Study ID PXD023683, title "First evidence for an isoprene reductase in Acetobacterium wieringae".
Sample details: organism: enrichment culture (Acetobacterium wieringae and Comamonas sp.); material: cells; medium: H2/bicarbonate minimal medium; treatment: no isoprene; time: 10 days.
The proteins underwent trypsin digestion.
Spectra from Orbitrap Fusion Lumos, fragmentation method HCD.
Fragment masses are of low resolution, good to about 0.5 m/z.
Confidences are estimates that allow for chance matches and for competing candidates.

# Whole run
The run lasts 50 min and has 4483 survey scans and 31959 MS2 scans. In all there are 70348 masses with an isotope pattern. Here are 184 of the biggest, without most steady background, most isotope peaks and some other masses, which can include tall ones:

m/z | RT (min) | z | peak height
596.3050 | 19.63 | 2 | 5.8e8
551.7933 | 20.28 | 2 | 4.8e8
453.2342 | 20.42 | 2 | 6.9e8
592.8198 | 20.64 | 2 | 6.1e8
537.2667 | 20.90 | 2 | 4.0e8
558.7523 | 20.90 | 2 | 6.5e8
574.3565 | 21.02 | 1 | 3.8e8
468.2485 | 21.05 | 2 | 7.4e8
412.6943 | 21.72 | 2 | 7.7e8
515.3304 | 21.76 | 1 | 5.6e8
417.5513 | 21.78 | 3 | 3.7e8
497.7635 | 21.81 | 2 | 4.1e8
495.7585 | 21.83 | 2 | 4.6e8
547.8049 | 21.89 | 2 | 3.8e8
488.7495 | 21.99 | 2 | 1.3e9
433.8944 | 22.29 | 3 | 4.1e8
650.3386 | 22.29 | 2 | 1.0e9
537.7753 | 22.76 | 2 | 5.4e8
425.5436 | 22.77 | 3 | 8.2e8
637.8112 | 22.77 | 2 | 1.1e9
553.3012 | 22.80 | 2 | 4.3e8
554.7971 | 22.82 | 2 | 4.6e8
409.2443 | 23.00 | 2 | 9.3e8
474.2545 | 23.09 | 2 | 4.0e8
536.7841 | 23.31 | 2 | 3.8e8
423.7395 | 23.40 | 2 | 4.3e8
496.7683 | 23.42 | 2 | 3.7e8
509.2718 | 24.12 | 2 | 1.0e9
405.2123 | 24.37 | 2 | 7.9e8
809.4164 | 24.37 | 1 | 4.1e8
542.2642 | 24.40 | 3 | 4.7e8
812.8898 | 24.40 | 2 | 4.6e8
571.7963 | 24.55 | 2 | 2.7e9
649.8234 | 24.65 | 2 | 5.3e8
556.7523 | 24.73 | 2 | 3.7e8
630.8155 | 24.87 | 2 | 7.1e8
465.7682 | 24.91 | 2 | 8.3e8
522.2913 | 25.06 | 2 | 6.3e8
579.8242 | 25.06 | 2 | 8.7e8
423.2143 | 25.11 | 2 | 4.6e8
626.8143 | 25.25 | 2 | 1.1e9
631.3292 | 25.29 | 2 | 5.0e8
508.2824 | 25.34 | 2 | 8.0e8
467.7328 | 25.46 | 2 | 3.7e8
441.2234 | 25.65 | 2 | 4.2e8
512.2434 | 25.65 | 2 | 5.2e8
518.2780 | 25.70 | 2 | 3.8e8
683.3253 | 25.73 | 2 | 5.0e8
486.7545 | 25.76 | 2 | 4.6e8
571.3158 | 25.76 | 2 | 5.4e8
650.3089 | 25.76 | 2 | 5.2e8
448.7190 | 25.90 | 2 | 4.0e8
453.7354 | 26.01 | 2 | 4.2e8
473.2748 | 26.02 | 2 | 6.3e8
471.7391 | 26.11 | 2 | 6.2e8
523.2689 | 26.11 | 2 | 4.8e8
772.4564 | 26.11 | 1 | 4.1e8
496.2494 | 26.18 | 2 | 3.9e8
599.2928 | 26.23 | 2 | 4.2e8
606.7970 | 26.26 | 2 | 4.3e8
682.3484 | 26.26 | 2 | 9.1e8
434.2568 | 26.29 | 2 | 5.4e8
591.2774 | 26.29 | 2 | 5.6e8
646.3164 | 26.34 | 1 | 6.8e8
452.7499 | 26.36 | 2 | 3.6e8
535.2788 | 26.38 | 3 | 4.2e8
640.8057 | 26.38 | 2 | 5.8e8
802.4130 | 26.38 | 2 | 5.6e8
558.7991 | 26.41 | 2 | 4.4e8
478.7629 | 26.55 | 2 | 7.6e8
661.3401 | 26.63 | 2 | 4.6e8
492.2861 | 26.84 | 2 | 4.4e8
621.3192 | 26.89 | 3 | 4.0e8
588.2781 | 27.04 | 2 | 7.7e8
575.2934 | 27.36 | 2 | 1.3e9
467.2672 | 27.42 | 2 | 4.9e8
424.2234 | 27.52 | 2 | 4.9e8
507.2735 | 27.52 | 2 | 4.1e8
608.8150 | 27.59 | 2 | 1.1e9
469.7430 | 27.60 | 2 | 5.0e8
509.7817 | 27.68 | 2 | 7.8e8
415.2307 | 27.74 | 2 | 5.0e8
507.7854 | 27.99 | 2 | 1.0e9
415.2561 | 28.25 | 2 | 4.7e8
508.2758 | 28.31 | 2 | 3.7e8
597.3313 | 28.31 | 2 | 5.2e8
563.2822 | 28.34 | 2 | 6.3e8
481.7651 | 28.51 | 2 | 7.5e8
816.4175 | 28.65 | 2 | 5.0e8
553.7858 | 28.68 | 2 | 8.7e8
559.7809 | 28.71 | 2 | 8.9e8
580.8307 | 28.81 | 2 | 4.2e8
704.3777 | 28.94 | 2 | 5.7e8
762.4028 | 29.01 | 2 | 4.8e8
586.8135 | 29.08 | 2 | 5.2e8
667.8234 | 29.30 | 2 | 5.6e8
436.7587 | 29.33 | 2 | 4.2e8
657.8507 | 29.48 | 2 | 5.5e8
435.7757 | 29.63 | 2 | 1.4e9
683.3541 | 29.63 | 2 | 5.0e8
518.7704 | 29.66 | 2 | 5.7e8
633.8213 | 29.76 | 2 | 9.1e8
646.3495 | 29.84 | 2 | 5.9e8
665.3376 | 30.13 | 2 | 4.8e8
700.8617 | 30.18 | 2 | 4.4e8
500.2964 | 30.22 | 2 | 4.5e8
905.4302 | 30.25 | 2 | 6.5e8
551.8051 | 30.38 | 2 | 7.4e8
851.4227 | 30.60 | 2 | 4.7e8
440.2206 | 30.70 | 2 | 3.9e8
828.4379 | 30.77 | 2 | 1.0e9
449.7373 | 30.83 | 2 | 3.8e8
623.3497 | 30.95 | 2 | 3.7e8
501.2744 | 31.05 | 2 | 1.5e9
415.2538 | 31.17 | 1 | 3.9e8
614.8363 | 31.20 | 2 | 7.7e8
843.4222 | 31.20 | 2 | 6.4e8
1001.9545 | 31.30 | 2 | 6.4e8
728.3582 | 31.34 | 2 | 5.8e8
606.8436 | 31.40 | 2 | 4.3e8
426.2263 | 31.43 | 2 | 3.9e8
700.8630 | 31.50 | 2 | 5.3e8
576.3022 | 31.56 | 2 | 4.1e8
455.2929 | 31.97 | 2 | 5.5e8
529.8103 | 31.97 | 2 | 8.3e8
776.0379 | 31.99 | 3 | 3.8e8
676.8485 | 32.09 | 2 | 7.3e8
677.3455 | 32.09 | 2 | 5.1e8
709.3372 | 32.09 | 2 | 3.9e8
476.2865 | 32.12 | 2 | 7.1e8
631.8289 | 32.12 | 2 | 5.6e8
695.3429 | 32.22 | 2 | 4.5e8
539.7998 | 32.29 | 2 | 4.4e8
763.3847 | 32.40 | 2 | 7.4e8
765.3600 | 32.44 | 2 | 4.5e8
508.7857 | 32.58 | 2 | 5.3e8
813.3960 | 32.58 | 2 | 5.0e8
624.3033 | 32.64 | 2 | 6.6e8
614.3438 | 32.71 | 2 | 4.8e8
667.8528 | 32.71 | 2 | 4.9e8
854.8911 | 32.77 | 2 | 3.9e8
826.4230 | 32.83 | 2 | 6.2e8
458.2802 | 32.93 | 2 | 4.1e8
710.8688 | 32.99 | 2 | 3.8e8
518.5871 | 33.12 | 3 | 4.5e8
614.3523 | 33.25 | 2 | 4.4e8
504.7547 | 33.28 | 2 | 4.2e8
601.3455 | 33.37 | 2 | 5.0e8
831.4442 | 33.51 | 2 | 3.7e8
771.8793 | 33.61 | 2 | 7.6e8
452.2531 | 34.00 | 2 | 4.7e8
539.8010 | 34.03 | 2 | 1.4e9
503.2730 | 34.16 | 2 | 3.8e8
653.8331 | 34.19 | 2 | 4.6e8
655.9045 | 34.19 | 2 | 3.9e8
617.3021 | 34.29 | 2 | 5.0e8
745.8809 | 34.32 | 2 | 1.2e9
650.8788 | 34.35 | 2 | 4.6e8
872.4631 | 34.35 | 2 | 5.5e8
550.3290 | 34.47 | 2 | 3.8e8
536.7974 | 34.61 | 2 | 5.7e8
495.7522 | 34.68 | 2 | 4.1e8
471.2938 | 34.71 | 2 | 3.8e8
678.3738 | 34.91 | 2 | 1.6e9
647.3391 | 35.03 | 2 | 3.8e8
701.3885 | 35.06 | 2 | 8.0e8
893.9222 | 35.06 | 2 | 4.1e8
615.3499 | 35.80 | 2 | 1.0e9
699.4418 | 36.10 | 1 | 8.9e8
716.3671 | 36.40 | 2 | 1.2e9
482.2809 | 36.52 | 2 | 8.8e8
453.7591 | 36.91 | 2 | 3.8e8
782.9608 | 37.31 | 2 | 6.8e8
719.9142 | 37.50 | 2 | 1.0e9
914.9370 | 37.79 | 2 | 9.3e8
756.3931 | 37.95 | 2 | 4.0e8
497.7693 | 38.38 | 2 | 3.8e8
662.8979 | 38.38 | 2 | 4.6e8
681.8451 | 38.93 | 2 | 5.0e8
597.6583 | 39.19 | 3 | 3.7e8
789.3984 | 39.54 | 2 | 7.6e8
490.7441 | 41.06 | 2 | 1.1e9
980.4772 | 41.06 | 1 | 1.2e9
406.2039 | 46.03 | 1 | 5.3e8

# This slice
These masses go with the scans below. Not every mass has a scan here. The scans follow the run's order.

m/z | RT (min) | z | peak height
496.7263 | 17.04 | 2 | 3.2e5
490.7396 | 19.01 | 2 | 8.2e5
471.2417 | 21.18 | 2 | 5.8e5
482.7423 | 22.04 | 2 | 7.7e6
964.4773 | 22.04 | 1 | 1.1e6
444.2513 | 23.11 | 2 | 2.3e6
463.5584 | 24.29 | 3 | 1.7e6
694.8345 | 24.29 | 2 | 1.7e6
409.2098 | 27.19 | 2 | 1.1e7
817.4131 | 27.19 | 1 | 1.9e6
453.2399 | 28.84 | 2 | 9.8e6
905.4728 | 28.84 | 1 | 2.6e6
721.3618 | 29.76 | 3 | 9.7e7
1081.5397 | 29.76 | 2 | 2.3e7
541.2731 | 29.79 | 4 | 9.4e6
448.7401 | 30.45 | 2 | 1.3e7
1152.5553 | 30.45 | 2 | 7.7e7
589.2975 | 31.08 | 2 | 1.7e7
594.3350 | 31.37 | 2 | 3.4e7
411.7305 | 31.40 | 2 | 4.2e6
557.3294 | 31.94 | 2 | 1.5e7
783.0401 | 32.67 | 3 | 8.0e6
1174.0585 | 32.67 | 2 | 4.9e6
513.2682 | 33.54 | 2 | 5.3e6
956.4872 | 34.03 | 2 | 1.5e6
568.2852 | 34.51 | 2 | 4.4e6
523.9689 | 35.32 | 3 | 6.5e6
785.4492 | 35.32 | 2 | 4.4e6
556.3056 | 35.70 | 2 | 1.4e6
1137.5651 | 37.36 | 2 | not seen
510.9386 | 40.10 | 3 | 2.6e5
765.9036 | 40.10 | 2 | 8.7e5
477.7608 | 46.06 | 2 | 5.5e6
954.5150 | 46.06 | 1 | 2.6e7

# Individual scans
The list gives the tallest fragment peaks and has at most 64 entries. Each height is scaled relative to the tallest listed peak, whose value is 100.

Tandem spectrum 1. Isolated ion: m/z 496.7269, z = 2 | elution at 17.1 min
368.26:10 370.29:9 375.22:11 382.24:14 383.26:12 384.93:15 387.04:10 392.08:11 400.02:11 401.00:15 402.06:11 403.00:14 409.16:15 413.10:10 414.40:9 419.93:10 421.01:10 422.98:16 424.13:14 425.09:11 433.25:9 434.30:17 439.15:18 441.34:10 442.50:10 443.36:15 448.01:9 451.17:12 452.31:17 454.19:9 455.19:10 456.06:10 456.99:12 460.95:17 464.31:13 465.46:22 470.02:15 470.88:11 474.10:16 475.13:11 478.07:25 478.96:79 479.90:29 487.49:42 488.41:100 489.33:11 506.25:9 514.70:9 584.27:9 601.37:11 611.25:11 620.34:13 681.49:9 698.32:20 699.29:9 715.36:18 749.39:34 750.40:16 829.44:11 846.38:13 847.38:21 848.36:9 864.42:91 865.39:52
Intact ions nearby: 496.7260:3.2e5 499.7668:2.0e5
Match: KDENNNMK
Certainty: very high, 99%
Alternative assignments: nothing close
Fragment matches:
| m/z | ion |
|---|---|
| 392.08 | y3 |
| 506.25 | y4 |
| 584.27 | b5-NH3 |
| 601.37 | b5 |
| 620.34 | y5 |
| 698.32 | b6-NH3 |
| 699.29 | b6-NH3 13C |
| 715.36 | b6 |
| 749.39 | y6 |
| 750.40 | y6 13C |
| 846.38 | b7 |
| 864.42 | y7 |
| 865.39 | y7 13C |

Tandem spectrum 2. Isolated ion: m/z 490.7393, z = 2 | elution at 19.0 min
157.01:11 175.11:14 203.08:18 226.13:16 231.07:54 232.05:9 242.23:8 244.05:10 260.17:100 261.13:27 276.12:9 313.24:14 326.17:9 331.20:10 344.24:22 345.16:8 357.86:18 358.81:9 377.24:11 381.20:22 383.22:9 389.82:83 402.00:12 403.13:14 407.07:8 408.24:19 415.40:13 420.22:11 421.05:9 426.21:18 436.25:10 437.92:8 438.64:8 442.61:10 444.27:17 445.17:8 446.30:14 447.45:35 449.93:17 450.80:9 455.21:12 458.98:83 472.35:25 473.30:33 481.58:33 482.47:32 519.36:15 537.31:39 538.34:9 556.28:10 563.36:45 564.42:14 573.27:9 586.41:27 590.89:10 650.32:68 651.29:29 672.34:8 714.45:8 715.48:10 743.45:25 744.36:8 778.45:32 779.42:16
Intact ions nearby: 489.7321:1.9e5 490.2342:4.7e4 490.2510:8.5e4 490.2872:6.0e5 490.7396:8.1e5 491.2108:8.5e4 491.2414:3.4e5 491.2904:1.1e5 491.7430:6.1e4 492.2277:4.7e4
Match: SDKLEM(+15.99)NK
Certainty: very high, 99%
Alternative assignments: nothing close
Fragment matches:
| m/z | ion |
|---|---|
| 175.11 | a2 |
| 203.08 | b2 |
| 261.13 | y2 |
| 313.24 | b3-H2O |
| 331.20 | b3 |
| 389.82 | y6 2+ |
| 408.24 | y3 |
| 426.21 | b4-H2O |
| 444.27 | b4 |
| 447.45 | y7 2+ |
| 481.58 | precursor-H2O 2+ |
| 537.31 | y4 |
| 538.34 | y4 13C |
| 556.28 | b5-NH3 |
| 573.27 | b5 |
| 650.32 | y5 |
| 651.29 | y5 13C |
| 778.45 | y6 |
| 779.42 | y6 13C |

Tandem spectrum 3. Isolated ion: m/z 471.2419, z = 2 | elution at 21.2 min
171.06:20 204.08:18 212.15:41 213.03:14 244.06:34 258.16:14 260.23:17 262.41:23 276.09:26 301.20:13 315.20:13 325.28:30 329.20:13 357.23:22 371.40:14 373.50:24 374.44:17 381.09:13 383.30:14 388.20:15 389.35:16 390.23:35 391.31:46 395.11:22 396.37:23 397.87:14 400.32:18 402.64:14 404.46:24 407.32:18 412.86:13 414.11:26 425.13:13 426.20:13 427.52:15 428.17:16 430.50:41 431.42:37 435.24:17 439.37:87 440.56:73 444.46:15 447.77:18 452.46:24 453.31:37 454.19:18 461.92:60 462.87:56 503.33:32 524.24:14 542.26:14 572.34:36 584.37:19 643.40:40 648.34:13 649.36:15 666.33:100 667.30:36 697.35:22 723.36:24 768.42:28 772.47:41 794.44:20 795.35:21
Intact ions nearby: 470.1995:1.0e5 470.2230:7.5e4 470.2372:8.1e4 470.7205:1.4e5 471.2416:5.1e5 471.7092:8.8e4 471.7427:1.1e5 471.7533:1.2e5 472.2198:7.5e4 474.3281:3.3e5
Match: M(+15.99)KYINEK
Certainty: high, 90%
Alternative assignments: nothing close
Fragment matches:
| m/z | ion |
|---|---|
| 258.16 | b2-H2O or y2-H2O |
| 276.09 | y2 or b2 |
| 390.23 | y3 |
| 397.87 | y6 2+ |
| 461.92 | precursor-H2O 2+ |
| 503.33 | y4 |
| 648.34 | b5-H2O or y5-H2O |
| 649.36 | y5-NH3 or b5-NH3 |
| 666.33 | y5 |
| 667.30 | y5 13C |
| 794.44 | y6 |
| 795.35 | b6 |

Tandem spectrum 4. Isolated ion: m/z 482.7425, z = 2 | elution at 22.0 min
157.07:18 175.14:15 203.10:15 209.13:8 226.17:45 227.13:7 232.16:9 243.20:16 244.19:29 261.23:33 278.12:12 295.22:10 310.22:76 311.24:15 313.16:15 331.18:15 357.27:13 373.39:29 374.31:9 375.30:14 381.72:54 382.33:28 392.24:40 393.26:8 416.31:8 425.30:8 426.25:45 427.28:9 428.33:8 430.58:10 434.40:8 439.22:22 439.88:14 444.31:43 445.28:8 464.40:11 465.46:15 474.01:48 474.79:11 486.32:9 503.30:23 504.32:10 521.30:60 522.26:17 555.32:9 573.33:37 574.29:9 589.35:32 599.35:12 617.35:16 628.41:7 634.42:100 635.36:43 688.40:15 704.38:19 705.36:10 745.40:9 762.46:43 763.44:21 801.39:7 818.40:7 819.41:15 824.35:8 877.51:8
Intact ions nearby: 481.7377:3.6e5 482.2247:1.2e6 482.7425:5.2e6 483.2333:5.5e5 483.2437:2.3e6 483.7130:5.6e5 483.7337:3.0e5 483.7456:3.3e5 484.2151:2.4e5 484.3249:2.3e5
Against scan 2, this peptide measures about 15.99 Da lighter. Shared peaks include scan 2's b2, b3, b4, b5 and y2. Shifted by that mass, divided by the ion's charge: that scan's y3 to 392.24, y4 to 521.30, y5 to 634.42, y6 to 762.46, y6 2+ to 381.72.
Match: SDKLEMNK
Certainty: very high, 99%
Alternative assignments: nothing close
Fragment matches:
| m/z | ion |
|---|---|
| 175.14 | a2 |
| 203.10 | b2 |
| 243.20 | y2-H2O |
| 244.19 | y2-NH3 |
| 261.23 | y2 |
| 313.16 | b3-H2O |
| 331.18 | b3 |
| 381.72 | y6 2+ |
| 392.24 | y3 |
| 393.26 | y3 13C |
| 416.31 | a4 |
| 426.25 | b4-H2O |
| 444.31 | b4 |
| 445.28 | b4 13C |
| 474.01 | precursor-H2O 2+ |
| 503.30 | y4-H2O |
| 504.32 | y4-H2O 13C |
| 521.30 | y4 |
| 522.26 | y4 13C |
| 555.32 | b5-H2O |
| 573.33 | b5 |
| 574.29 | b5 13C |
| 617.35 | y5-NH3 |
| 634.42 | y5 |
| 635.36 | y5 13C |
| 704.38 | b6 |
| 705.36 | b6 13C |
| 745.40 | y6-NH3 |
| 762.46 | y6 |
| 763.44 | y6 13C |
| 801.39 | b7-NH3 |
| 818.40 | b7 |
| 877.51 | y7 |

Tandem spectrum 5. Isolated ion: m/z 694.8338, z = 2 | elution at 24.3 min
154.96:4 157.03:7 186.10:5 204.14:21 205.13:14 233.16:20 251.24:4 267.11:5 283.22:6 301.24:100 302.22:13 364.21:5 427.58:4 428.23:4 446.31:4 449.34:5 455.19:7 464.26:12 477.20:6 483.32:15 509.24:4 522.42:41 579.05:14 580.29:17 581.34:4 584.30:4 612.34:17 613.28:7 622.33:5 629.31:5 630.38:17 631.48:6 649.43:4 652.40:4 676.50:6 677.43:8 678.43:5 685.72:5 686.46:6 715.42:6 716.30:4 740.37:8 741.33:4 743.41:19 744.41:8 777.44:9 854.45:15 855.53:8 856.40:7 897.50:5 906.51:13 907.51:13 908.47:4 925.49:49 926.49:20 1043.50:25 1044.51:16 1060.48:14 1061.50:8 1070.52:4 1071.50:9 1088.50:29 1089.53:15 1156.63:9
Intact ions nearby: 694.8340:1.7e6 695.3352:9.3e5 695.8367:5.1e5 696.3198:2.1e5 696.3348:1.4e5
Match: TMIHEQNAYPGK
Certainty: very high, 99%
Alternative assignments: nothing close
Fragment matches:
| m/z | ion |
|---|---|
| 186.10 | y2-H2O |
| 204.14 | y2 |
| 233.16 | b2 |
| 283.22 | y3-H2O |
| 301.24 | y3 |
| 446.31 | y4-H2O |
| 464.26 | y4 |
| 483.32 | b4 |
| 522.42 | y9 2+ |
| 579.05 | y10 2+ |
| 584.30 | a5 |
| 612.34 | b5 |
| 613.28 | b5 13C |
| 649.43 | y6 |
| 740.37 | b6 |
| 741.33 | b6 13C |
| 777.44 | y7 |
| 854.45 | b7 |
| 855.53 | b7 13C |
| 897.50 | a8 |
| 906.51 | y8 |
| 907.51 | b8-H2O |
| 925.49 | b8 |
| 926.49 | b8 13C |
| 1043.50 | y9 |
| 1044.51 | y9 13C |
| 1070.52 | b9-H2O |
| 1071.50 | b9-NH3 |
| 1088.50 | b9 |
| 1089.53 | b9 13C |
| 1156.63 | y10 |

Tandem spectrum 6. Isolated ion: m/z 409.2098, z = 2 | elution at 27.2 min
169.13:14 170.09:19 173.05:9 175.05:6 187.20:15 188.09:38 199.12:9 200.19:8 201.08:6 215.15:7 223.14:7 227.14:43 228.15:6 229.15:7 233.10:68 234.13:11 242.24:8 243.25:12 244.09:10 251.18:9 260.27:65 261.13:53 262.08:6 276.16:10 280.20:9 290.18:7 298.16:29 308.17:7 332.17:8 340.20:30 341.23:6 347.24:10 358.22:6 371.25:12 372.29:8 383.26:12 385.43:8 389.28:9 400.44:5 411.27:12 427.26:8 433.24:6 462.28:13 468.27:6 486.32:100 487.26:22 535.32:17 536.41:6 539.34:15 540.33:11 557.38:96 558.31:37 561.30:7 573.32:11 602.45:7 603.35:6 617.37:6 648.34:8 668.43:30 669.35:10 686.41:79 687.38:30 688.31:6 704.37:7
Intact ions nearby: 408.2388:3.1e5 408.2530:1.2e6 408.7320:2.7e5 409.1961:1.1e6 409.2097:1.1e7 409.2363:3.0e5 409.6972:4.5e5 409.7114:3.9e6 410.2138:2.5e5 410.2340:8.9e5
Match: MEAPELK
Certainty: very high, 99%
Alternative assignments: nothing close
Fragment matches:
| m/z | ion |
|---|---|
| 233.10 | a2 |
| 242.24 | y2-H2O |
| 243.25 | y2-NH3 or b2-H2O |
| 260.27 | y2 |
| 332.17 | b3 |
| 371.25 | y3-H2O |
| 389.28 | y3 |
| 411.27 | b4-H2O |
| 468.27 | y4-H2O |
| 486.32 | y4 |
| 487.26 | y4 13C |
| 539.34 | y5-H2O |
| 557.38 | y5 |
| 668.43 | y6-H2O |
| 686.41 | y6 |
| 687.38 | y6 13C |

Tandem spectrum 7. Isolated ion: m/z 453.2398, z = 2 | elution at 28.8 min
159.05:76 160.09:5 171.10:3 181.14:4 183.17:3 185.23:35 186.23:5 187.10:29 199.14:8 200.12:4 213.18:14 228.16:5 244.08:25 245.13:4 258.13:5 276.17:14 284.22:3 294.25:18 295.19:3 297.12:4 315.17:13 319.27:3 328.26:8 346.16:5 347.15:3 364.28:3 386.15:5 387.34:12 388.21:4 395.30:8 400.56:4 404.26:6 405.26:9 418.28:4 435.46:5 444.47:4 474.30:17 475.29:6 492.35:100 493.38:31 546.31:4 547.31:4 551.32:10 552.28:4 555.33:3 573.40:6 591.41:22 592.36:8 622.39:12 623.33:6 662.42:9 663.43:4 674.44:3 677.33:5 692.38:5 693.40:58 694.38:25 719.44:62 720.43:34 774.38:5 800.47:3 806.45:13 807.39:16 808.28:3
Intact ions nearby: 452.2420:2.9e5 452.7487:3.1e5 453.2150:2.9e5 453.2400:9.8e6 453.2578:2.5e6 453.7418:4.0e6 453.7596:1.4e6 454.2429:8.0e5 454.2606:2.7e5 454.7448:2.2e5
Match: DAGAVPTFK
Certainty: very high, 99%
Alternative assignments: nothing close
Fragment matches:
| m/z | ion |
|---|---|
| 159.05 | a2 |
| 187.10 | b2 |
| 244.08 | b3 |
| 276.17 | y2-H2O |
| 294.25 | y2 |
| 297.12 | b4-H2O |
| 315.17 | b4 |
| 395.30 | y3 |
| 474.30 | y4-H2O |
| 492.35 | y4 |
| 493.38 | y4 13C |
| 573.40 | y5-H2O |
| 591.41 | y5 |
| 592.36 | y5 13C |
| 662.42 | y6 |
| 663.43 | y6 13C |
| 719.44 | y7 |
| 720.43 | y7 13C |

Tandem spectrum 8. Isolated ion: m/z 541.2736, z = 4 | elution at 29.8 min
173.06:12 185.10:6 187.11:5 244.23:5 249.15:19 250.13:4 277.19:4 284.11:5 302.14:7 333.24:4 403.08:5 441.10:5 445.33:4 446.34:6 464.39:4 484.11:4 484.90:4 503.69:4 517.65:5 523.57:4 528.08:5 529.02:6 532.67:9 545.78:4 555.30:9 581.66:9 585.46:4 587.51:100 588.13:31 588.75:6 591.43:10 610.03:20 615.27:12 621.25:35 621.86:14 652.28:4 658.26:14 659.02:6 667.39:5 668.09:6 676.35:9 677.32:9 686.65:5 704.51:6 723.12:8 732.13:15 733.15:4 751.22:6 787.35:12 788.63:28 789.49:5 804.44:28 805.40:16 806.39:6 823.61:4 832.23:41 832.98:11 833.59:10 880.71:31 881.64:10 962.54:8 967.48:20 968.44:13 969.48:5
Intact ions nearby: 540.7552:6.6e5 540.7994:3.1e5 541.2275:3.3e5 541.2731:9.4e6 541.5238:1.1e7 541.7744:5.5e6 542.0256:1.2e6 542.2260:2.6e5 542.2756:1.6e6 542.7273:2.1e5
Match: DGETPSLEDKKEEITETLK
Certainty: very high, 99%
Alternative assignments: nothing close
Fragment matches:
| m/z | ion |
|---|---|
| 173.06 | b2 |
| 284.11 | b3-H2O |
| 302.14 | b3 |
| 403.08 | b4 |
| 555.30 | y14 3+ |
| 587.51 | b6 or y15 3+ |
| 591.43 | y5 |
| 610.03 | y10 2+ |
| 621.25 | y16 3+ |
| 704.51 | y6 |
| 732.13 | y12 2+ |
| 788.63 | y13 2+ |
| 832.23 | y14 2+ |
| 833.59 | y7 |
| 880.71 | y15 2+ |
| 962.54 | y8 |

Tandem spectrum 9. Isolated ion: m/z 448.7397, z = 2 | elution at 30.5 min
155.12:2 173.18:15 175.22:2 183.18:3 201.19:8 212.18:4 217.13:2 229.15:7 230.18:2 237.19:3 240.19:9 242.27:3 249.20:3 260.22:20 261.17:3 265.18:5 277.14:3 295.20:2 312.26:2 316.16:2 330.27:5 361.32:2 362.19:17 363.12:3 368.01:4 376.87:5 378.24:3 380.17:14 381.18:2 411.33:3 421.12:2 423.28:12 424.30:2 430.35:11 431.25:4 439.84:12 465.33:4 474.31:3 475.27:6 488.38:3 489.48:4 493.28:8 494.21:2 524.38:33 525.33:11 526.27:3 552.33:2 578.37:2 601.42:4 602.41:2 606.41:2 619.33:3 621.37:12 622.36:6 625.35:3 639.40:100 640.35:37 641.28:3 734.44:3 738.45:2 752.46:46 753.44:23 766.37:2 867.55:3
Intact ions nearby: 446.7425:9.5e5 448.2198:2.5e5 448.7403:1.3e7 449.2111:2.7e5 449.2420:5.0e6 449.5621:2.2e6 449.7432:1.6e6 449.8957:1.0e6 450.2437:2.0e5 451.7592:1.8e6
Match: GSLDTYLK
Certainty: very high, 99%
Alternative assignments: nothing close
Fragment matches:
| m/z | ion |
|---|---|
| 240.19 | b3-H2O |
| 242.27 | y2-H2O |
| 260.22 | y2 |
| 423.28 | y3 |
| 424.30 | y3 13C |
| 439.84 | precursor-H2O 2+ |
| 474.31 | b5 |
| 524.38 | y4 |
| 525.33 | y4 13C |
| 619.33 | b6-H2O |
| 621.37 | y5-H2O |
| 639.40 | y5 |
| 640.35 | y5 13C |
| 734.44 | y6-H2O |
| 752.46 | y6 |
| 753.44 | y6 13C |

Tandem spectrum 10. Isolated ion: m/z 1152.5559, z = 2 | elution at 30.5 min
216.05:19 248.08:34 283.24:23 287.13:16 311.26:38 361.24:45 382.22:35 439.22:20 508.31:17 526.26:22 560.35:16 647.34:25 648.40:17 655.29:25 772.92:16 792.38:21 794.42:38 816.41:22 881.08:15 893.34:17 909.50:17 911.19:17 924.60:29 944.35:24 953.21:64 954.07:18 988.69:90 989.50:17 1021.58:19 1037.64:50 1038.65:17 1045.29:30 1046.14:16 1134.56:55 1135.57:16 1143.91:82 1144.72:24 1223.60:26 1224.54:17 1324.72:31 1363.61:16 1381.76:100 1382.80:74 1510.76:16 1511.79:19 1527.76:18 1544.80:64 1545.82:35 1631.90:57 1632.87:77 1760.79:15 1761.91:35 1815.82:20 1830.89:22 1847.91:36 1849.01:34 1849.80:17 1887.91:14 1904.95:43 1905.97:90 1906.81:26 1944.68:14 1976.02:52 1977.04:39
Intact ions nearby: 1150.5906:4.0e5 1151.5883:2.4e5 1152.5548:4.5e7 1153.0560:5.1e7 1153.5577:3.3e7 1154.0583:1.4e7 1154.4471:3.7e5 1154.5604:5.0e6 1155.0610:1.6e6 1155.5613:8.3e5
Match: GGTIAGSESYGTADKDFSAQLTK
Certainty: very high, 99%
Alternative assignments: nothing close
Fragment matches:
| m/z | ion |
|---|---|
| 216.05 | b3 |
| 248.08 | y2 |
| 311.26 | b4-H2O |
| 361.24 | y3 |
| 382.22 | b5-H2O |
| 439.22 | b6-H2O |
| 526.26 | b7-H2O |
| 560.35 | y5 |
| 647.34 | y6 |
| 655.29 | b8-H2O |
| 772.92 | y14 2+ |
| 794.42 | y7 |
| 816.41 | y15 2+ |
| 881.08 | y16 2+ |
| 909.50 | y8 |
| 924.60 | y17 2+ |
| 953.21 | y18 2+ |
| 988.69 | y19 2+ |
| 1037.64 | y9 |
| 1038.65 | y9 13C |
| 1045.29 | y20 2+ |
| 1134.56 | b13-H2O |
| 1143.91 | precursor-H2O 2+ |
| 1223.60 | y11 |
| 1224.54 | y11 13C |
| 1324.72 | y12 |
| 1381.76 | y13 |
| 1382.80 | y13 13C |
| 1510.76 | b16 |
| 1527.76 | y14-NH3 |
| 1544.80 | y14 |
| 1545.82 | y14 13C |
| 1631.90 | y15 |
| 1760.79 | y16 |
| 1815.82 | b19 |
| 1830.89 | y17-NH3 |
| 1847.91 | y17 |
| 1849.01 | y17 13C |
| 1887.91 | y18-NH3 |
| 1904.95 | y18 |
| 1976.02 | y19 |
| 1977.04 | y19 13C |

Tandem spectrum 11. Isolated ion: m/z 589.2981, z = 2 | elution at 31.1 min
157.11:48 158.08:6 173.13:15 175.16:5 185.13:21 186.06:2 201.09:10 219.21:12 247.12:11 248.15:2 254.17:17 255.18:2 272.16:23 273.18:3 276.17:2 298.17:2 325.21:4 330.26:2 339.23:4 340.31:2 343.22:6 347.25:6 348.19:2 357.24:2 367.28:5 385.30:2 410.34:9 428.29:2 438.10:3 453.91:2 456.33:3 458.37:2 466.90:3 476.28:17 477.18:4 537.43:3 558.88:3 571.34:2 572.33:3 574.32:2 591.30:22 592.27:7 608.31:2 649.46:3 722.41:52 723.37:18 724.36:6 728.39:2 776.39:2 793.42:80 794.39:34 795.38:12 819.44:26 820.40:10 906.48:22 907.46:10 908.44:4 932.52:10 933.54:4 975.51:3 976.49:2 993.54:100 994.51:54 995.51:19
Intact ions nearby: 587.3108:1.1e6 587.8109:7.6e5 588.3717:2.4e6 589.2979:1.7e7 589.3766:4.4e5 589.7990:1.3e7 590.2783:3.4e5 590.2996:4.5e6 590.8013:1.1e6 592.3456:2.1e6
Match: AISLAMDEATR
Certainty: very high, 99%
Alternative assignments: nothing close
Fragment matches:
| m/z | ion |
|---|---|
| 157.11 | a2 or y1-H2O |
| 175.16 | y1 |
| 185.13 | b2 |
| 254.17 | b3-H2O |
| 272.16 | b3 |
| 276.17 | y2 |
| 330.26 | y3-NH3 |
| 347.25 | y3 |
| 357.24 | a4 |
| 367.28 | b4-H2O |
| 385.30 | b4 |
| 456.33 | b5 |
| 458.37 | y4-H2O |
| 476.28 | y4 |
| 477.18 | y4 13C |
| 574.32 | y5-NH3 |
| 591.30 | y5 |
| 592.27 | y5 13C |
| 722.41 | y6 |
| 723.37 | y6 13C |
| 776.39 | y7-NH3 |
| 793.42 | y7 |
| 794.39 | y7 13C |
| 906.48 | y8 |
| 907.46 | y8 13C |
| 993.54 | y9 |
| 994.51 | y9 13C |

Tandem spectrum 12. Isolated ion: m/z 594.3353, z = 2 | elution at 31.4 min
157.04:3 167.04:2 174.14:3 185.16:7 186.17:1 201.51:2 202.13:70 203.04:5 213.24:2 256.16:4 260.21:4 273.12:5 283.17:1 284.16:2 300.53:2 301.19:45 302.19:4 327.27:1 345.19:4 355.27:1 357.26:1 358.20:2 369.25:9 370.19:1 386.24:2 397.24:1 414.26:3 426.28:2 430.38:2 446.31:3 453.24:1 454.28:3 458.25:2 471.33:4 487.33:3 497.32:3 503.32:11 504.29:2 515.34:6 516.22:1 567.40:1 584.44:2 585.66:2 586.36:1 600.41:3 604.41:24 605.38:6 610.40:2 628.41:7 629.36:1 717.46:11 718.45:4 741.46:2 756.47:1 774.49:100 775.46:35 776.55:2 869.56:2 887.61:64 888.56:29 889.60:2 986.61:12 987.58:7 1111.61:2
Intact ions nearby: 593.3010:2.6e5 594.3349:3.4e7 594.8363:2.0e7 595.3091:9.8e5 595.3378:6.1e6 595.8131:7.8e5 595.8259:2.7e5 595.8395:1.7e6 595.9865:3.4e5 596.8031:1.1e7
Match: SNVIGITGGEIK
Certainty: very high, 99%
Alternative assignments: nothing close
Fragment matches:
| m/z | ion |
|---|---|
| 174.14 | a2 |
| 185.16 | b2-NH3 |
| 202.13 | b2 |
| 260.21 | y2 |
| 273.12 | a3 |
| 284.16 | b3-NH3 |
| 301.19 | b3 |
| 386.24 | a4 |
| 414.26 | b4 |
| 446.31 | y4 |
| 454.28 | b5-NH3 |
| 471.33 | b5 |
| 503.32 | y5 |
| 504.29 | y5 13C |
| 604.41 | y6 |
| 605.38 | y6 13C |
| 717.46 | y7 |
| 718.45 | y7 13C |
| 774.49 | y8 |
| 775.46 | y8 13C |
| 887.61 | y9 |
| 888.56 | y9 13C |
| 986.61 | y10 |
| 987.58 | y10 13C |

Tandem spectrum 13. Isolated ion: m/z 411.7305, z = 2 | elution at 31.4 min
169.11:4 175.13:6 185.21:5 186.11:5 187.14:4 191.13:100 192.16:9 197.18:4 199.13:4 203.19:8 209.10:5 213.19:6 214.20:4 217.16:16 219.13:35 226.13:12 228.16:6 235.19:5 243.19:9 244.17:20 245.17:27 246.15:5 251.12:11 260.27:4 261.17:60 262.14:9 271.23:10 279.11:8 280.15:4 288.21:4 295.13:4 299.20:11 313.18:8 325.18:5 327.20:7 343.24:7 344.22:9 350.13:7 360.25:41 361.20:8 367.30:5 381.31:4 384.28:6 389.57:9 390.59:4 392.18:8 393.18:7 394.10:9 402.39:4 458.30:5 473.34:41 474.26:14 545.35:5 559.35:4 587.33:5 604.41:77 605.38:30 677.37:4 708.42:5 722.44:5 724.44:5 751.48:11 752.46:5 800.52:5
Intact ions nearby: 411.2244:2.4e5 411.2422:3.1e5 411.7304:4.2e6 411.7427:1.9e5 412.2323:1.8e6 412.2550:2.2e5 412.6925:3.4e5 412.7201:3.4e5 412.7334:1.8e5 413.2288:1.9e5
Match: AFMLVNK
Certainty: very high, 99%
Alternative assignments: nothing close
Fragment matches:
| m/z | ion |
|---|---|
| 191.13 | a2 |
| 219.13 | b2 |
| 243.19 | y2-H2O |
| 244.17 | y2-NH3 |
| 261.17 | y2 |
| 343.24 | y3-NH3 |
| 350.13 | b3 |
| 360.25 | y3 |
| 361.20 | y3 13C |
| 473.34 | y4 |
| 474.26 | y4 13C |
| 587.33 | y5-NH3 |
| 604.41 | y5 |
| 605.38 | y5 13C |
| 751.48 | y6 |
| 752.46 | y6 13C |

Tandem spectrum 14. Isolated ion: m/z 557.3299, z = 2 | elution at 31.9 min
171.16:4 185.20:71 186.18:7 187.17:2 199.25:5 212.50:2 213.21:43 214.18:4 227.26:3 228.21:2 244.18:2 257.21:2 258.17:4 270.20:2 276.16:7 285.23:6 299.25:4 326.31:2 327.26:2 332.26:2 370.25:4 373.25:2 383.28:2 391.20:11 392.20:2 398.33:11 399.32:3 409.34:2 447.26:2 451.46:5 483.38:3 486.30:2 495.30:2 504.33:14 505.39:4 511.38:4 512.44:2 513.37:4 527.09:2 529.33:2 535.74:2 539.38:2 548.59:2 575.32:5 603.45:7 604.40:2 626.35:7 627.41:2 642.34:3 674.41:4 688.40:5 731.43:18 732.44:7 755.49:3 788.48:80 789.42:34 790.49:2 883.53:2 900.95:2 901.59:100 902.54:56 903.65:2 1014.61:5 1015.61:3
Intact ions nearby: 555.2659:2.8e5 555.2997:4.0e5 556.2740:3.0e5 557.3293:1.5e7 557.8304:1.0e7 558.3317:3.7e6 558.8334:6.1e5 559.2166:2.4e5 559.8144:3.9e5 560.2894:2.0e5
Match: VIIGGAVIDEK
Certainty: very high, 99%
Alternative assignments: nothing close
Fragment matches:
| m/z | ion |
|---|---|
| 185.20 | a2 |
| 213.21 | b2 |
| 258.17 | y2-H2O |
| 276.16 | y2 |
| 326.31 | b3 |
| 391.20 | y3 |
| 392.20 | y3 13C |
| 451.46 | y9 2+ |
| 483.38 | a6 |
| 504.33 | y4 |
| 505.39 | y4 13C |
| 511.38 | b6 |
| 603.45 | y5 |
| 604.40 | y5 13C |
| 674.41 | y6 |
| 731.43 | y7 |
| 732.44 | y7 13C |
| 788.48 | y8 |
| 789.42 | y8 13C |
| 901.59 | y9 |
| 902.54 | y9 13C |
| 1014.61 | y10 |
| 1015.61 | y10 13C |

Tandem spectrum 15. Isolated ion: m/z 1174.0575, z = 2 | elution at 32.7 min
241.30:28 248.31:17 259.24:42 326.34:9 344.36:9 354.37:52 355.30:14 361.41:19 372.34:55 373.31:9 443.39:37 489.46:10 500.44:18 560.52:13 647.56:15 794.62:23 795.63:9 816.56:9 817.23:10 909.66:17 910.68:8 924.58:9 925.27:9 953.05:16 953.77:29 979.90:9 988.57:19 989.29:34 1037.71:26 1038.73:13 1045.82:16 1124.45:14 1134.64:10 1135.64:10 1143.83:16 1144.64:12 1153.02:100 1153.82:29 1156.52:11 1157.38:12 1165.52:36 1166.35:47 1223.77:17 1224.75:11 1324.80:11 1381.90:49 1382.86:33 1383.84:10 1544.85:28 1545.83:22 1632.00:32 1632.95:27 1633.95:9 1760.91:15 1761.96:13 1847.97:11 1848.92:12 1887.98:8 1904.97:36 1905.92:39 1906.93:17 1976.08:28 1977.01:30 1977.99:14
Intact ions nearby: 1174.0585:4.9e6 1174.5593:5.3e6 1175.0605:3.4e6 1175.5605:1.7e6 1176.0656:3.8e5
Relative to scan 10, the neutral mass is about 43.00 Da heavier. Shared peaks include that scan's y15 2+, y16, y17, y17 2+, y18, y18 2+, y19 and y19 2+. Moved by the same mass: scan 10's b3 to 259.24.
Match: (+43.01)-GGTIAGSESYGTADKDFSAQLTK
Certainty: high, 85%
Alternative assignments: nothing close
Fragment matches:
| m/z | ion |
|---|---|
| 241.30 | b3-H2O |
| 248.31 | y2 |
| 259.24 | b3 |
| 344.36 | a4 or y3-NH3 |
| 354.37 | b4-H2O |
| 355.30 | b4-H2O 13C |
| 361.41 | y3 |
| 372.34 | b4 |
| 373.31 | b4 13C |
| 443.39 | b5 |
| 489.46 | y4 |
| 500.44 | b6 |
| 560.52 | y5 |
| 647.56 | y6 |
| 794.62 | y7 |
| 795.63 | y7 13C |
| 816.56 | y15 2+ |
| 909.66 | y8 |
| 910.68 | y8 13C |
| 924.58 | y17 2+ |
| 953.05 | y18 2+ |
| 988.57 | y19 2+ |
| 1037.71 | y9 |
| 1038.73 | y9 13C |
| 1124.45 | y22 2+ or b12 |
| 1134.64 | y10-H2O |
| 1135.64 | y10-H2O 13C |
| 1165.52 | precursor-H2O 2+ |
| 1223.77 | y11 |
| 1224.75 | y11 13C |
| 1324.80 | y12 |
| 1381.90 | y13 |
| 1382.86 | y13 13C |
| 1544.85 | y14 |
| 1545.83 | y14 13C |
| 1632.00 | y15 |
| 1632.95 | y15 13C |
| 1760.91 | y16 |
| 1761.96 | y16 13C |
| 1847.97 | y17 |
| 1848.92 | y17 13C |
| 1887.98 | y18-NH3 |
| 1904.97 | y18 |
| 1905.92 | y18 13C |
| 1976.08 | y19 |
| 1977.01 | y19 13C |

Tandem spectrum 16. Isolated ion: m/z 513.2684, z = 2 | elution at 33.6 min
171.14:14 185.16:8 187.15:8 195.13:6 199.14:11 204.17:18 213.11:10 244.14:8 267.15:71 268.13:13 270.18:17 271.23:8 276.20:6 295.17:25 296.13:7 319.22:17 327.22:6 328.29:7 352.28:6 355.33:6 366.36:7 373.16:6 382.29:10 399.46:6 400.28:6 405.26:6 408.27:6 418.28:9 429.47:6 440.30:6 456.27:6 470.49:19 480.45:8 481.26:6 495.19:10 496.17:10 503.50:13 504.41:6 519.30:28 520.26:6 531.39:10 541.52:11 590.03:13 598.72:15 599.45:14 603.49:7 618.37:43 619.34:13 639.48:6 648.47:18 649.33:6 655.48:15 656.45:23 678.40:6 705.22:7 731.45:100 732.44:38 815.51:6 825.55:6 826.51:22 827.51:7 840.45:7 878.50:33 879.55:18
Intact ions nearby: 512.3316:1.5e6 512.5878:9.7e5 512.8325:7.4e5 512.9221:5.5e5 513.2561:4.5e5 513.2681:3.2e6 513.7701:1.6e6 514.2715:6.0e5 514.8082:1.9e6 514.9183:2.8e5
Match: FFLVNEEK
Certainty: very high, 99%
Alternative assignments: nothing close
Fragment matches:
| m/z | ion |
|---|---|
| 267.15 | a2 |
| 276.20 | y2 |
| 295.17 | b2 |
| 366.36 | y6 2+ |
| 405.26 | y3 |
| 408.27 | b3 |
| 519.30 | y4 |
| 520.26 | y4 13C |
| 603.49 | b5-H2O |
| 618.37 | y5 |
| 619.34 | y5 13C |
| 731.45 | y6 |
| 732.44 | y6 13C |
| 878.50 | y7 |

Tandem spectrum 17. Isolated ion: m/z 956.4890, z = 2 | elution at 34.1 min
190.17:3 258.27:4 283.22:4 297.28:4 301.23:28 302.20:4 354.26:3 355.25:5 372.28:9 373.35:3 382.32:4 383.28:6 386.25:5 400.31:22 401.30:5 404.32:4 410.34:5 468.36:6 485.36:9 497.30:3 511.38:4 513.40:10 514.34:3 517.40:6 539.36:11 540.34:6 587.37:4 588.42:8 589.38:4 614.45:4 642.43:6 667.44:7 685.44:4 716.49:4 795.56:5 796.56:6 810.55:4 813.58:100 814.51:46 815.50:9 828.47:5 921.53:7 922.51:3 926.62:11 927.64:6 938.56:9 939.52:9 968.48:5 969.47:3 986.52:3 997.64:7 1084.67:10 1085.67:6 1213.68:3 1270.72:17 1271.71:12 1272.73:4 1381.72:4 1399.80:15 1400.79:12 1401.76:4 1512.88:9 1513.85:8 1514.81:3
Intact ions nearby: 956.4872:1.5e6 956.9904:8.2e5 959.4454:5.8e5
Match: N(+0.98)GQVIEGESAIPGAALEQK
Certainty: high, 95%
Alternative assignments: nothing close
Fragment matches:
| m/z | ion |
|---|---|
| 258.27 | y2-NH3 |
| 283.22 | b3-H2O |
| 301.23 | b3 |
| 372.28 | a4 |
| 382.32 | b4-H2O |
| 383.28 | b4-NH3 |
| 386.25 | y3-H2O |
| 400.31 | b4 |
| 401.30 | b4 13C |
| 404.32 | y3 |
| 485.36 | a5 |
| 513.40 | b5 |
| 514.34 | b5 13C |
| 517.40 | y4 |
| 588.42 | y5 |
| 589.38 | y5 13C |
| 614.45 | a6 |
| 716.49 | y7 |
| 795.56 | y8-H2O |
| 796.56 | y8-NH3 |
| 810.55 | b8-H2O |
| 813.58 | y8 |
| 814.51 | y8 13C |
| 828.47 | b8 |
| 926.62 | y9 |
| 927.64 | y9 13C |
| 968.48 | b10-H2O |
| 986.52 | b10 |
| 997.64 | y10 |
| 1084.67 | y11 |
| 1085.67 | y11 13C |
| 1213.68 | y12 |
| 1270.72 | y13 |
| 1271.71 | y13 13C |
| 1381.72 | y14-H2O |
| 1399.80 | y14 |
| 1400.79 | y14 13C |
| 1512.88 | y15 |
| 1513.85 | y15 13C |

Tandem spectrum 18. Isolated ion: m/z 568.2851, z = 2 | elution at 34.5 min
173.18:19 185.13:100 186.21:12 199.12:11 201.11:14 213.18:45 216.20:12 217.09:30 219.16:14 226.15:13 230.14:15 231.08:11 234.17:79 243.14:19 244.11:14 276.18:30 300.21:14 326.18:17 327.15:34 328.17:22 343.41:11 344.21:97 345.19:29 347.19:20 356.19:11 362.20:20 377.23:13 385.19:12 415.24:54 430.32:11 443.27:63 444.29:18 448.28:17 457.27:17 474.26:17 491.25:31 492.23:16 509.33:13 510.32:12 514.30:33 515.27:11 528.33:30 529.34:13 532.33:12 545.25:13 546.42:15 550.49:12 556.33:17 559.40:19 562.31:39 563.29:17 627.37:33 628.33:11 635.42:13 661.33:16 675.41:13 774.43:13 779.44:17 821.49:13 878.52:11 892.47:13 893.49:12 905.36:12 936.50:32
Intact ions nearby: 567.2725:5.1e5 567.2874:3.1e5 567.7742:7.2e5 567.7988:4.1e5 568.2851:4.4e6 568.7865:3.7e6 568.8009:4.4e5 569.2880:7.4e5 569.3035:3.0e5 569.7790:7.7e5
Match: VIDDIAFQTN
Certainty: very high, 99%
Alternative assignments: nothing close
Fragment matches:
| m/z | ion |
|---|---|
| 185.13 | a2 |
| 213.18 | b2 |
| 217.09 | y2-NH3 |
| 234.17 | y2 |
| 300.21 | a3 |
| 328.17 | b3 |
| 344.21 | y3-H2O |
| 362.20 | y3 |
| 415.24 | a4 |
| 443.27 | b4 |
| 444.29 | b4 13C |
| 491.25 | y4-H2O |
| 509.33 | y4 |
| 556.33 | b5 |
| 559.40 | precursor-H2O 2+ |
| 627.37 | b6 |
| 628.33 | b6 13C |
| 675.41 | y6-H2O |
| 774.43 | b7 |

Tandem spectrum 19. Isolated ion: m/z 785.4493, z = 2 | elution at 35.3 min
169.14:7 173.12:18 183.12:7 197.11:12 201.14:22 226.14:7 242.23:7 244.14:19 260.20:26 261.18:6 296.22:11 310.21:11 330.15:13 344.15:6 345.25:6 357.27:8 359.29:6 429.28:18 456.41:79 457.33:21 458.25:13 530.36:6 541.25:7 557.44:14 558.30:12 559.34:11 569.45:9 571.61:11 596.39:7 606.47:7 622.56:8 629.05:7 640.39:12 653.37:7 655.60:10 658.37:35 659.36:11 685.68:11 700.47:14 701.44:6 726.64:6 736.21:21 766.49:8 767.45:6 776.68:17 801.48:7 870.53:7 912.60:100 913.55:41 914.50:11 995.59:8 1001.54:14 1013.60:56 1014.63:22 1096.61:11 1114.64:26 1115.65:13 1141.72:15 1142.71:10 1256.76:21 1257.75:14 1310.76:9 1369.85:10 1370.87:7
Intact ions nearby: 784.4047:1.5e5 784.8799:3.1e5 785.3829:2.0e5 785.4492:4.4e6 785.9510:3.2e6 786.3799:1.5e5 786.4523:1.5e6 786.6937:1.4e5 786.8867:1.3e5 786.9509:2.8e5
Match: VTLDKTPDMLPVLK
Certainty: very high, 99%
Alternative assignments: nothing close
Fragment matches:
| m/z | ion |
|---|---|
| 173.12 | a2 |
| 183.12 | b2-H2O |
| 201.14 | b2 |
| 242.23 | y2-H2O |
| 260.20 | y2 |
| 296.22 | b3-H2O |
| 359.29 | y3 |
| 429.28 | b4 |
| 456.41 | y4 |
| 457.33 | y4 13C |
| 557.44 | b5 |
| 569.45 | y5 |
| 571.61 | y10 2+ |
| 606.47 | b11 2+ |
| 629.05 | y11 2+ |
| 640.39 | b6-H2O |
| 658.37 | b6 |
| 659.36 | b6 13C |
| 685.68 | y12 2+ |
| 700.47 | y6 |
| 701.44 | y6 13C |
| 736.21 | y13 2+ |
| 776.68 | precursor-H2O 2+ |
| 870.53 | b8 |
| 912.60 | y8 |
| 913.55 | y8 13C |
| 995.59 | y9-H2O |
| 1001.54 | b9 |
| 1013.60 | y9 |
| 1014.63 | y9 13C |
| 1096.61 | b10-H2O |
| 1114.64 | b10 |
| 1115.65 | b10 13C |
| 1141.72 | y10 |
| 1142.71 | y10 13C |
| 1256.76 | y11 |
| 1257.75 | y11 13C |
| 1310.76 | b12 |
| 1369.85 | y12 |
| 1370.87 | y12 13C |

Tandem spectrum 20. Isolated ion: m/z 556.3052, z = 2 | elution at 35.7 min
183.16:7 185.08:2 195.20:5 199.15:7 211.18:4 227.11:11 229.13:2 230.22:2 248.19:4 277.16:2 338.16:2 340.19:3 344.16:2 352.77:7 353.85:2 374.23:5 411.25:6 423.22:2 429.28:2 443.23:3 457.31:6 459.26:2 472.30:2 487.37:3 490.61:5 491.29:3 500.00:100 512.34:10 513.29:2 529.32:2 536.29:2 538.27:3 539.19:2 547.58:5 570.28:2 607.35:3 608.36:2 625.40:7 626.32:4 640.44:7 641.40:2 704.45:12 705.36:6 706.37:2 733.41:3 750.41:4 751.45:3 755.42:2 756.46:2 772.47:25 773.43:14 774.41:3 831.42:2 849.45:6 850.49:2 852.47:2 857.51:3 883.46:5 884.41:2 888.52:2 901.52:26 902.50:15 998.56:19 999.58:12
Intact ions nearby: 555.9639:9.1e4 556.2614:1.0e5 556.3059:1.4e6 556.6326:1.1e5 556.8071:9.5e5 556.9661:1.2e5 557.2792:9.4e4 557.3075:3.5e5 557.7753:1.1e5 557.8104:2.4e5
Match: LPEFLTYTK
Certainty: very high, 99%
Alternative assignments: nothing close
Fragment matches:
| m/z | ion |
|---|---|
| 183.16 | a2 |
| 211.18 | b2 |
| 248.19 | y2 |
| 340.19 | b3 |
| 411.25 | y3 |
| 459.26 | a4 |
| 487.37 | b4 |
| 500.00 | y8 2+ |
| 512.34 | y4 |
| 513.29 | y4 13C |
| 607.35 | y5-H2O |
| 625.40 | y5 |
| 626.32 | y5 13C |
| 755.42 | y6-NH3 |
| 772.47 | y6 |
| 773.43 | y6 13C |
| 883.46 | y7-H2O |
| 901.52 | y7 |
| 902.50 | y7 13C |
| 998.56 | y8 |
| 999.58 | y8 13C |

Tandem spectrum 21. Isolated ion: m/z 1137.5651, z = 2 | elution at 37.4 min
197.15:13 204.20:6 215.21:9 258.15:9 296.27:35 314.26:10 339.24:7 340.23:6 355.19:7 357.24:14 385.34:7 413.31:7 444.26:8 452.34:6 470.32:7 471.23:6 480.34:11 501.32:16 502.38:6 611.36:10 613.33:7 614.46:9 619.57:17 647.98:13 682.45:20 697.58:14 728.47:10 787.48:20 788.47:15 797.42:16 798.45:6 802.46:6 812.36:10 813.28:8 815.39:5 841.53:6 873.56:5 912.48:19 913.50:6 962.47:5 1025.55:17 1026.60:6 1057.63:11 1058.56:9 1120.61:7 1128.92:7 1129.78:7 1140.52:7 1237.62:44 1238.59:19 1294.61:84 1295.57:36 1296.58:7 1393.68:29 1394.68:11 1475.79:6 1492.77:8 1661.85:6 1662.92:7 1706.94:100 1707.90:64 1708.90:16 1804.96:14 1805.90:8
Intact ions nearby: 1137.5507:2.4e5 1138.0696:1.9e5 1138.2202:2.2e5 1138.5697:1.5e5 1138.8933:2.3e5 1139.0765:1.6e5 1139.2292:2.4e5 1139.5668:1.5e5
Match: (+43.01)-AKEQLDAGADYLDLNIGPAEK
Certainty: very low, 35%
Alternative assignments: nothing close
Fragment matches:
| m/z | ion |
|---|---|
| 215.21 | a2 |
| 258.15 | y2-H2O |
| 355.19 | b3-NH3 |
| 444.26 | y4 |
| 501.32 | y5 |
| 502.38 | y5 13C |
| 613.33 | b5 |
| 614.46 | y6 |
| 728.47 | y7 or b6 |
| 841.53 | y8 |
| 1025.55 | b10-NH3 |
| 1026.60 | b10-NH3 13C |
| 1475.79 | y14 |
| 1661.85 | y16 |
| 1662.92 | y16 13C |

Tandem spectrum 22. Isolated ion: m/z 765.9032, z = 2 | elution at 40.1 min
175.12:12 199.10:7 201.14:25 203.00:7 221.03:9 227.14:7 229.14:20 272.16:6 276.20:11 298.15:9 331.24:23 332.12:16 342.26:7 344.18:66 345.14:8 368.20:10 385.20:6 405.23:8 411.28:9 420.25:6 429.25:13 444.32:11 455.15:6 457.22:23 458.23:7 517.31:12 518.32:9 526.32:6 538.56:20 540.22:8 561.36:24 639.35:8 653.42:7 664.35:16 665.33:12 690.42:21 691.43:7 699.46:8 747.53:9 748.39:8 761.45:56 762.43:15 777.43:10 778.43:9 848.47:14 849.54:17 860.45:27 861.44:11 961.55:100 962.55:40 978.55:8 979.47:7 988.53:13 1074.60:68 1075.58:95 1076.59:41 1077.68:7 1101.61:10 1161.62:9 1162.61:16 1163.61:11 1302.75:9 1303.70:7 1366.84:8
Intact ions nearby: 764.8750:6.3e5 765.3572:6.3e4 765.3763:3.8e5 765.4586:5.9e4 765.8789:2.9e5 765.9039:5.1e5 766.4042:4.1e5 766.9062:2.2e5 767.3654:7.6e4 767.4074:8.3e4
Match: DLDLITVAEGVETR
Certainty: very high, 99%
Alternative assignments: nothing close
Fragment matches:
| m/z | ion |
|---|---|
| 175.12 | y1 |
| 201.14 | a2 |
| 229.14 | b2 |
| 276.20 | y2 |
| 344.18 | b3 |
| 405.23 | y3 |
| 429.25 | a4 |
| 457.22 | b4 |
| 458.23 | b4 13C |
| 561.36 | y5 |
| 653.42 | b6-H2O |
| 690.42 | y6 |
| 691.43 | y6 13C |
| 699.46 | y13-H2O 2+ |
| 761.45 | y7 |
| 762.43 | y7 13C |
| 860.45 | y8 |
| 861.44 | y8 13C |
| 961.55 | y9 |
| 962.55 | y9 13C |
| 1074.60 | y10 |
| 1302.75 | y12 |
| 1303.70 | y12 13C |

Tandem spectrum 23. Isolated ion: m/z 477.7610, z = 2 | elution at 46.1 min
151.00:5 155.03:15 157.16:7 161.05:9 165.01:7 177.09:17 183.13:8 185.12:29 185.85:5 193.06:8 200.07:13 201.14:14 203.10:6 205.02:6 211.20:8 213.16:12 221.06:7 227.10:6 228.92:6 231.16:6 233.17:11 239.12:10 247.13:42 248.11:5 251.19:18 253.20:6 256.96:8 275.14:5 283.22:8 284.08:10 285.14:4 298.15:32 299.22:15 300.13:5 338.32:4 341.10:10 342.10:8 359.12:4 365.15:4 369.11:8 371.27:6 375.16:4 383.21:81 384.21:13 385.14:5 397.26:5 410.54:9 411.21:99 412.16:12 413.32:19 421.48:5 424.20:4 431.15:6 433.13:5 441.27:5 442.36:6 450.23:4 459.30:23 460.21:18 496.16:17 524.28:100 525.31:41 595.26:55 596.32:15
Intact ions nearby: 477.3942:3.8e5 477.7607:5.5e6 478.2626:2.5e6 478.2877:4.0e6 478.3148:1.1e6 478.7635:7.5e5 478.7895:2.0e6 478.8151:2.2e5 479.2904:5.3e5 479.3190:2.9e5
Match: (-17.03)-QADILAIVE
Certainty: very high, 98%
Alternative assignments: nothing close
Fragment matches:
| m/z | ion |
|---|---|
| 155.03 | a2 |
| 165.01 | b2-H2O |
| 183.13 | b2 |
| 247.13 | y2 |
| 298.15 | b3 |
| 411.21 | b4 |
| 412.16 | b4 13C |
| 524.28 | b5 |
| 525.31 | b5 13C |
| 595.26 | b6 |
| 596.32 | b6 13C |

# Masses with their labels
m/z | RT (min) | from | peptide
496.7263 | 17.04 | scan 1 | KDENNNMK
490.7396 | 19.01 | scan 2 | SDKLEM(+15.99)NK
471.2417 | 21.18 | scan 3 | M(+15.99)KYINEK
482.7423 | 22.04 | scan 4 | SDKLEMNK
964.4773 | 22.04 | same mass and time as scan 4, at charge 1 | SDKLEMNK
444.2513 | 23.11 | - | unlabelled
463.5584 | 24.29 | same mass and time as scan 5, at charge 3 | TMIHEQNAYPGK
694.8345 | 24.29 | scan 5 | TMIHEQNAYPGK
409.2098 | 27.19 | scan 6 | MEAPELK
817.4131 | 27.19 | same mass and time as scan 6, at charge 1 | MEAPELK
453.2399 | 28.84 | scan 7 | DAGAVPTFK
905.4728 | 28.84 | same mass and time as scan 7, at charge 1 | DAGAVPTFK
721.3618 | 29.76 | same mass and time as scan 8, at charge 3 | DGETPSLEDKKEEITETLK
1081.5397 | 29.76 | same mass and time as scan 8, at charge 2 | DGETPSLEDKKEEITETLK
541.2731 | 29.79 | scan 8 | DGETPSLEDKKEEITETLK
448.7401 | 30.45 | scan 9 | GSLDTYLK
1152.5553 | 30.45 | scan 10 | GGTIAGSESYGTADKDFSAQLTK
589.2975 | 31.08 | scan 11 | AISLAMDEATR
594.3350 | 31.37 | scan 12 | SNVIGITGGEIK
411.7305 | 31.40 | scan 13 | AFMLVNK
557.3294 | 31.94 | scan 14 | VIIGGAVIDEK
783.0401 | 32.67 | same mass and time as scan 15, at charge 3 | (+43.01)-GGTIAGSESYGTADKDFSAQLTK
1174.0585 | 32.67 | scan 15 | (+43.01)-GGTIAGSESYGTADKDFSAQLTK
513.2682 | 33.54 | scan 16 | FFLVNEEK
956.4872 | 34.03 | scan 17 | N(+0.98)GQVIEGESAIPGAALEQK
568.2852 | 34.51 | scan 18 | VIDDIAFQTN
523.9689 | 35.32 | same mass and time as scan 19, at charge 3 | VTLDKTPDMLPVLK
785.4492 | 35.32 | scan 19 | VTLDKTPDMLPVLK
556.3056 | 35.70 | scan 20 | LPEFLTYTK
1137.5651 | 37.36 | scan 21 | (+43.01)-AKEQLDAGADYLDLNIGPAEK (only a guess)
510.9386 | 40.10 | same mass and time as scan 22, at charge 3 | DLDLITVAEGVETR
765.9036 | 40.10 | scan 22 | DLDLITVAEGVETR
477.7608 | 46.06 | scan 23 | (-17.03)-QADILAIVE
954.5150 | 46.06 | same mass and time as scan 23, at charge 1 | (-17.03)-QADILAIVE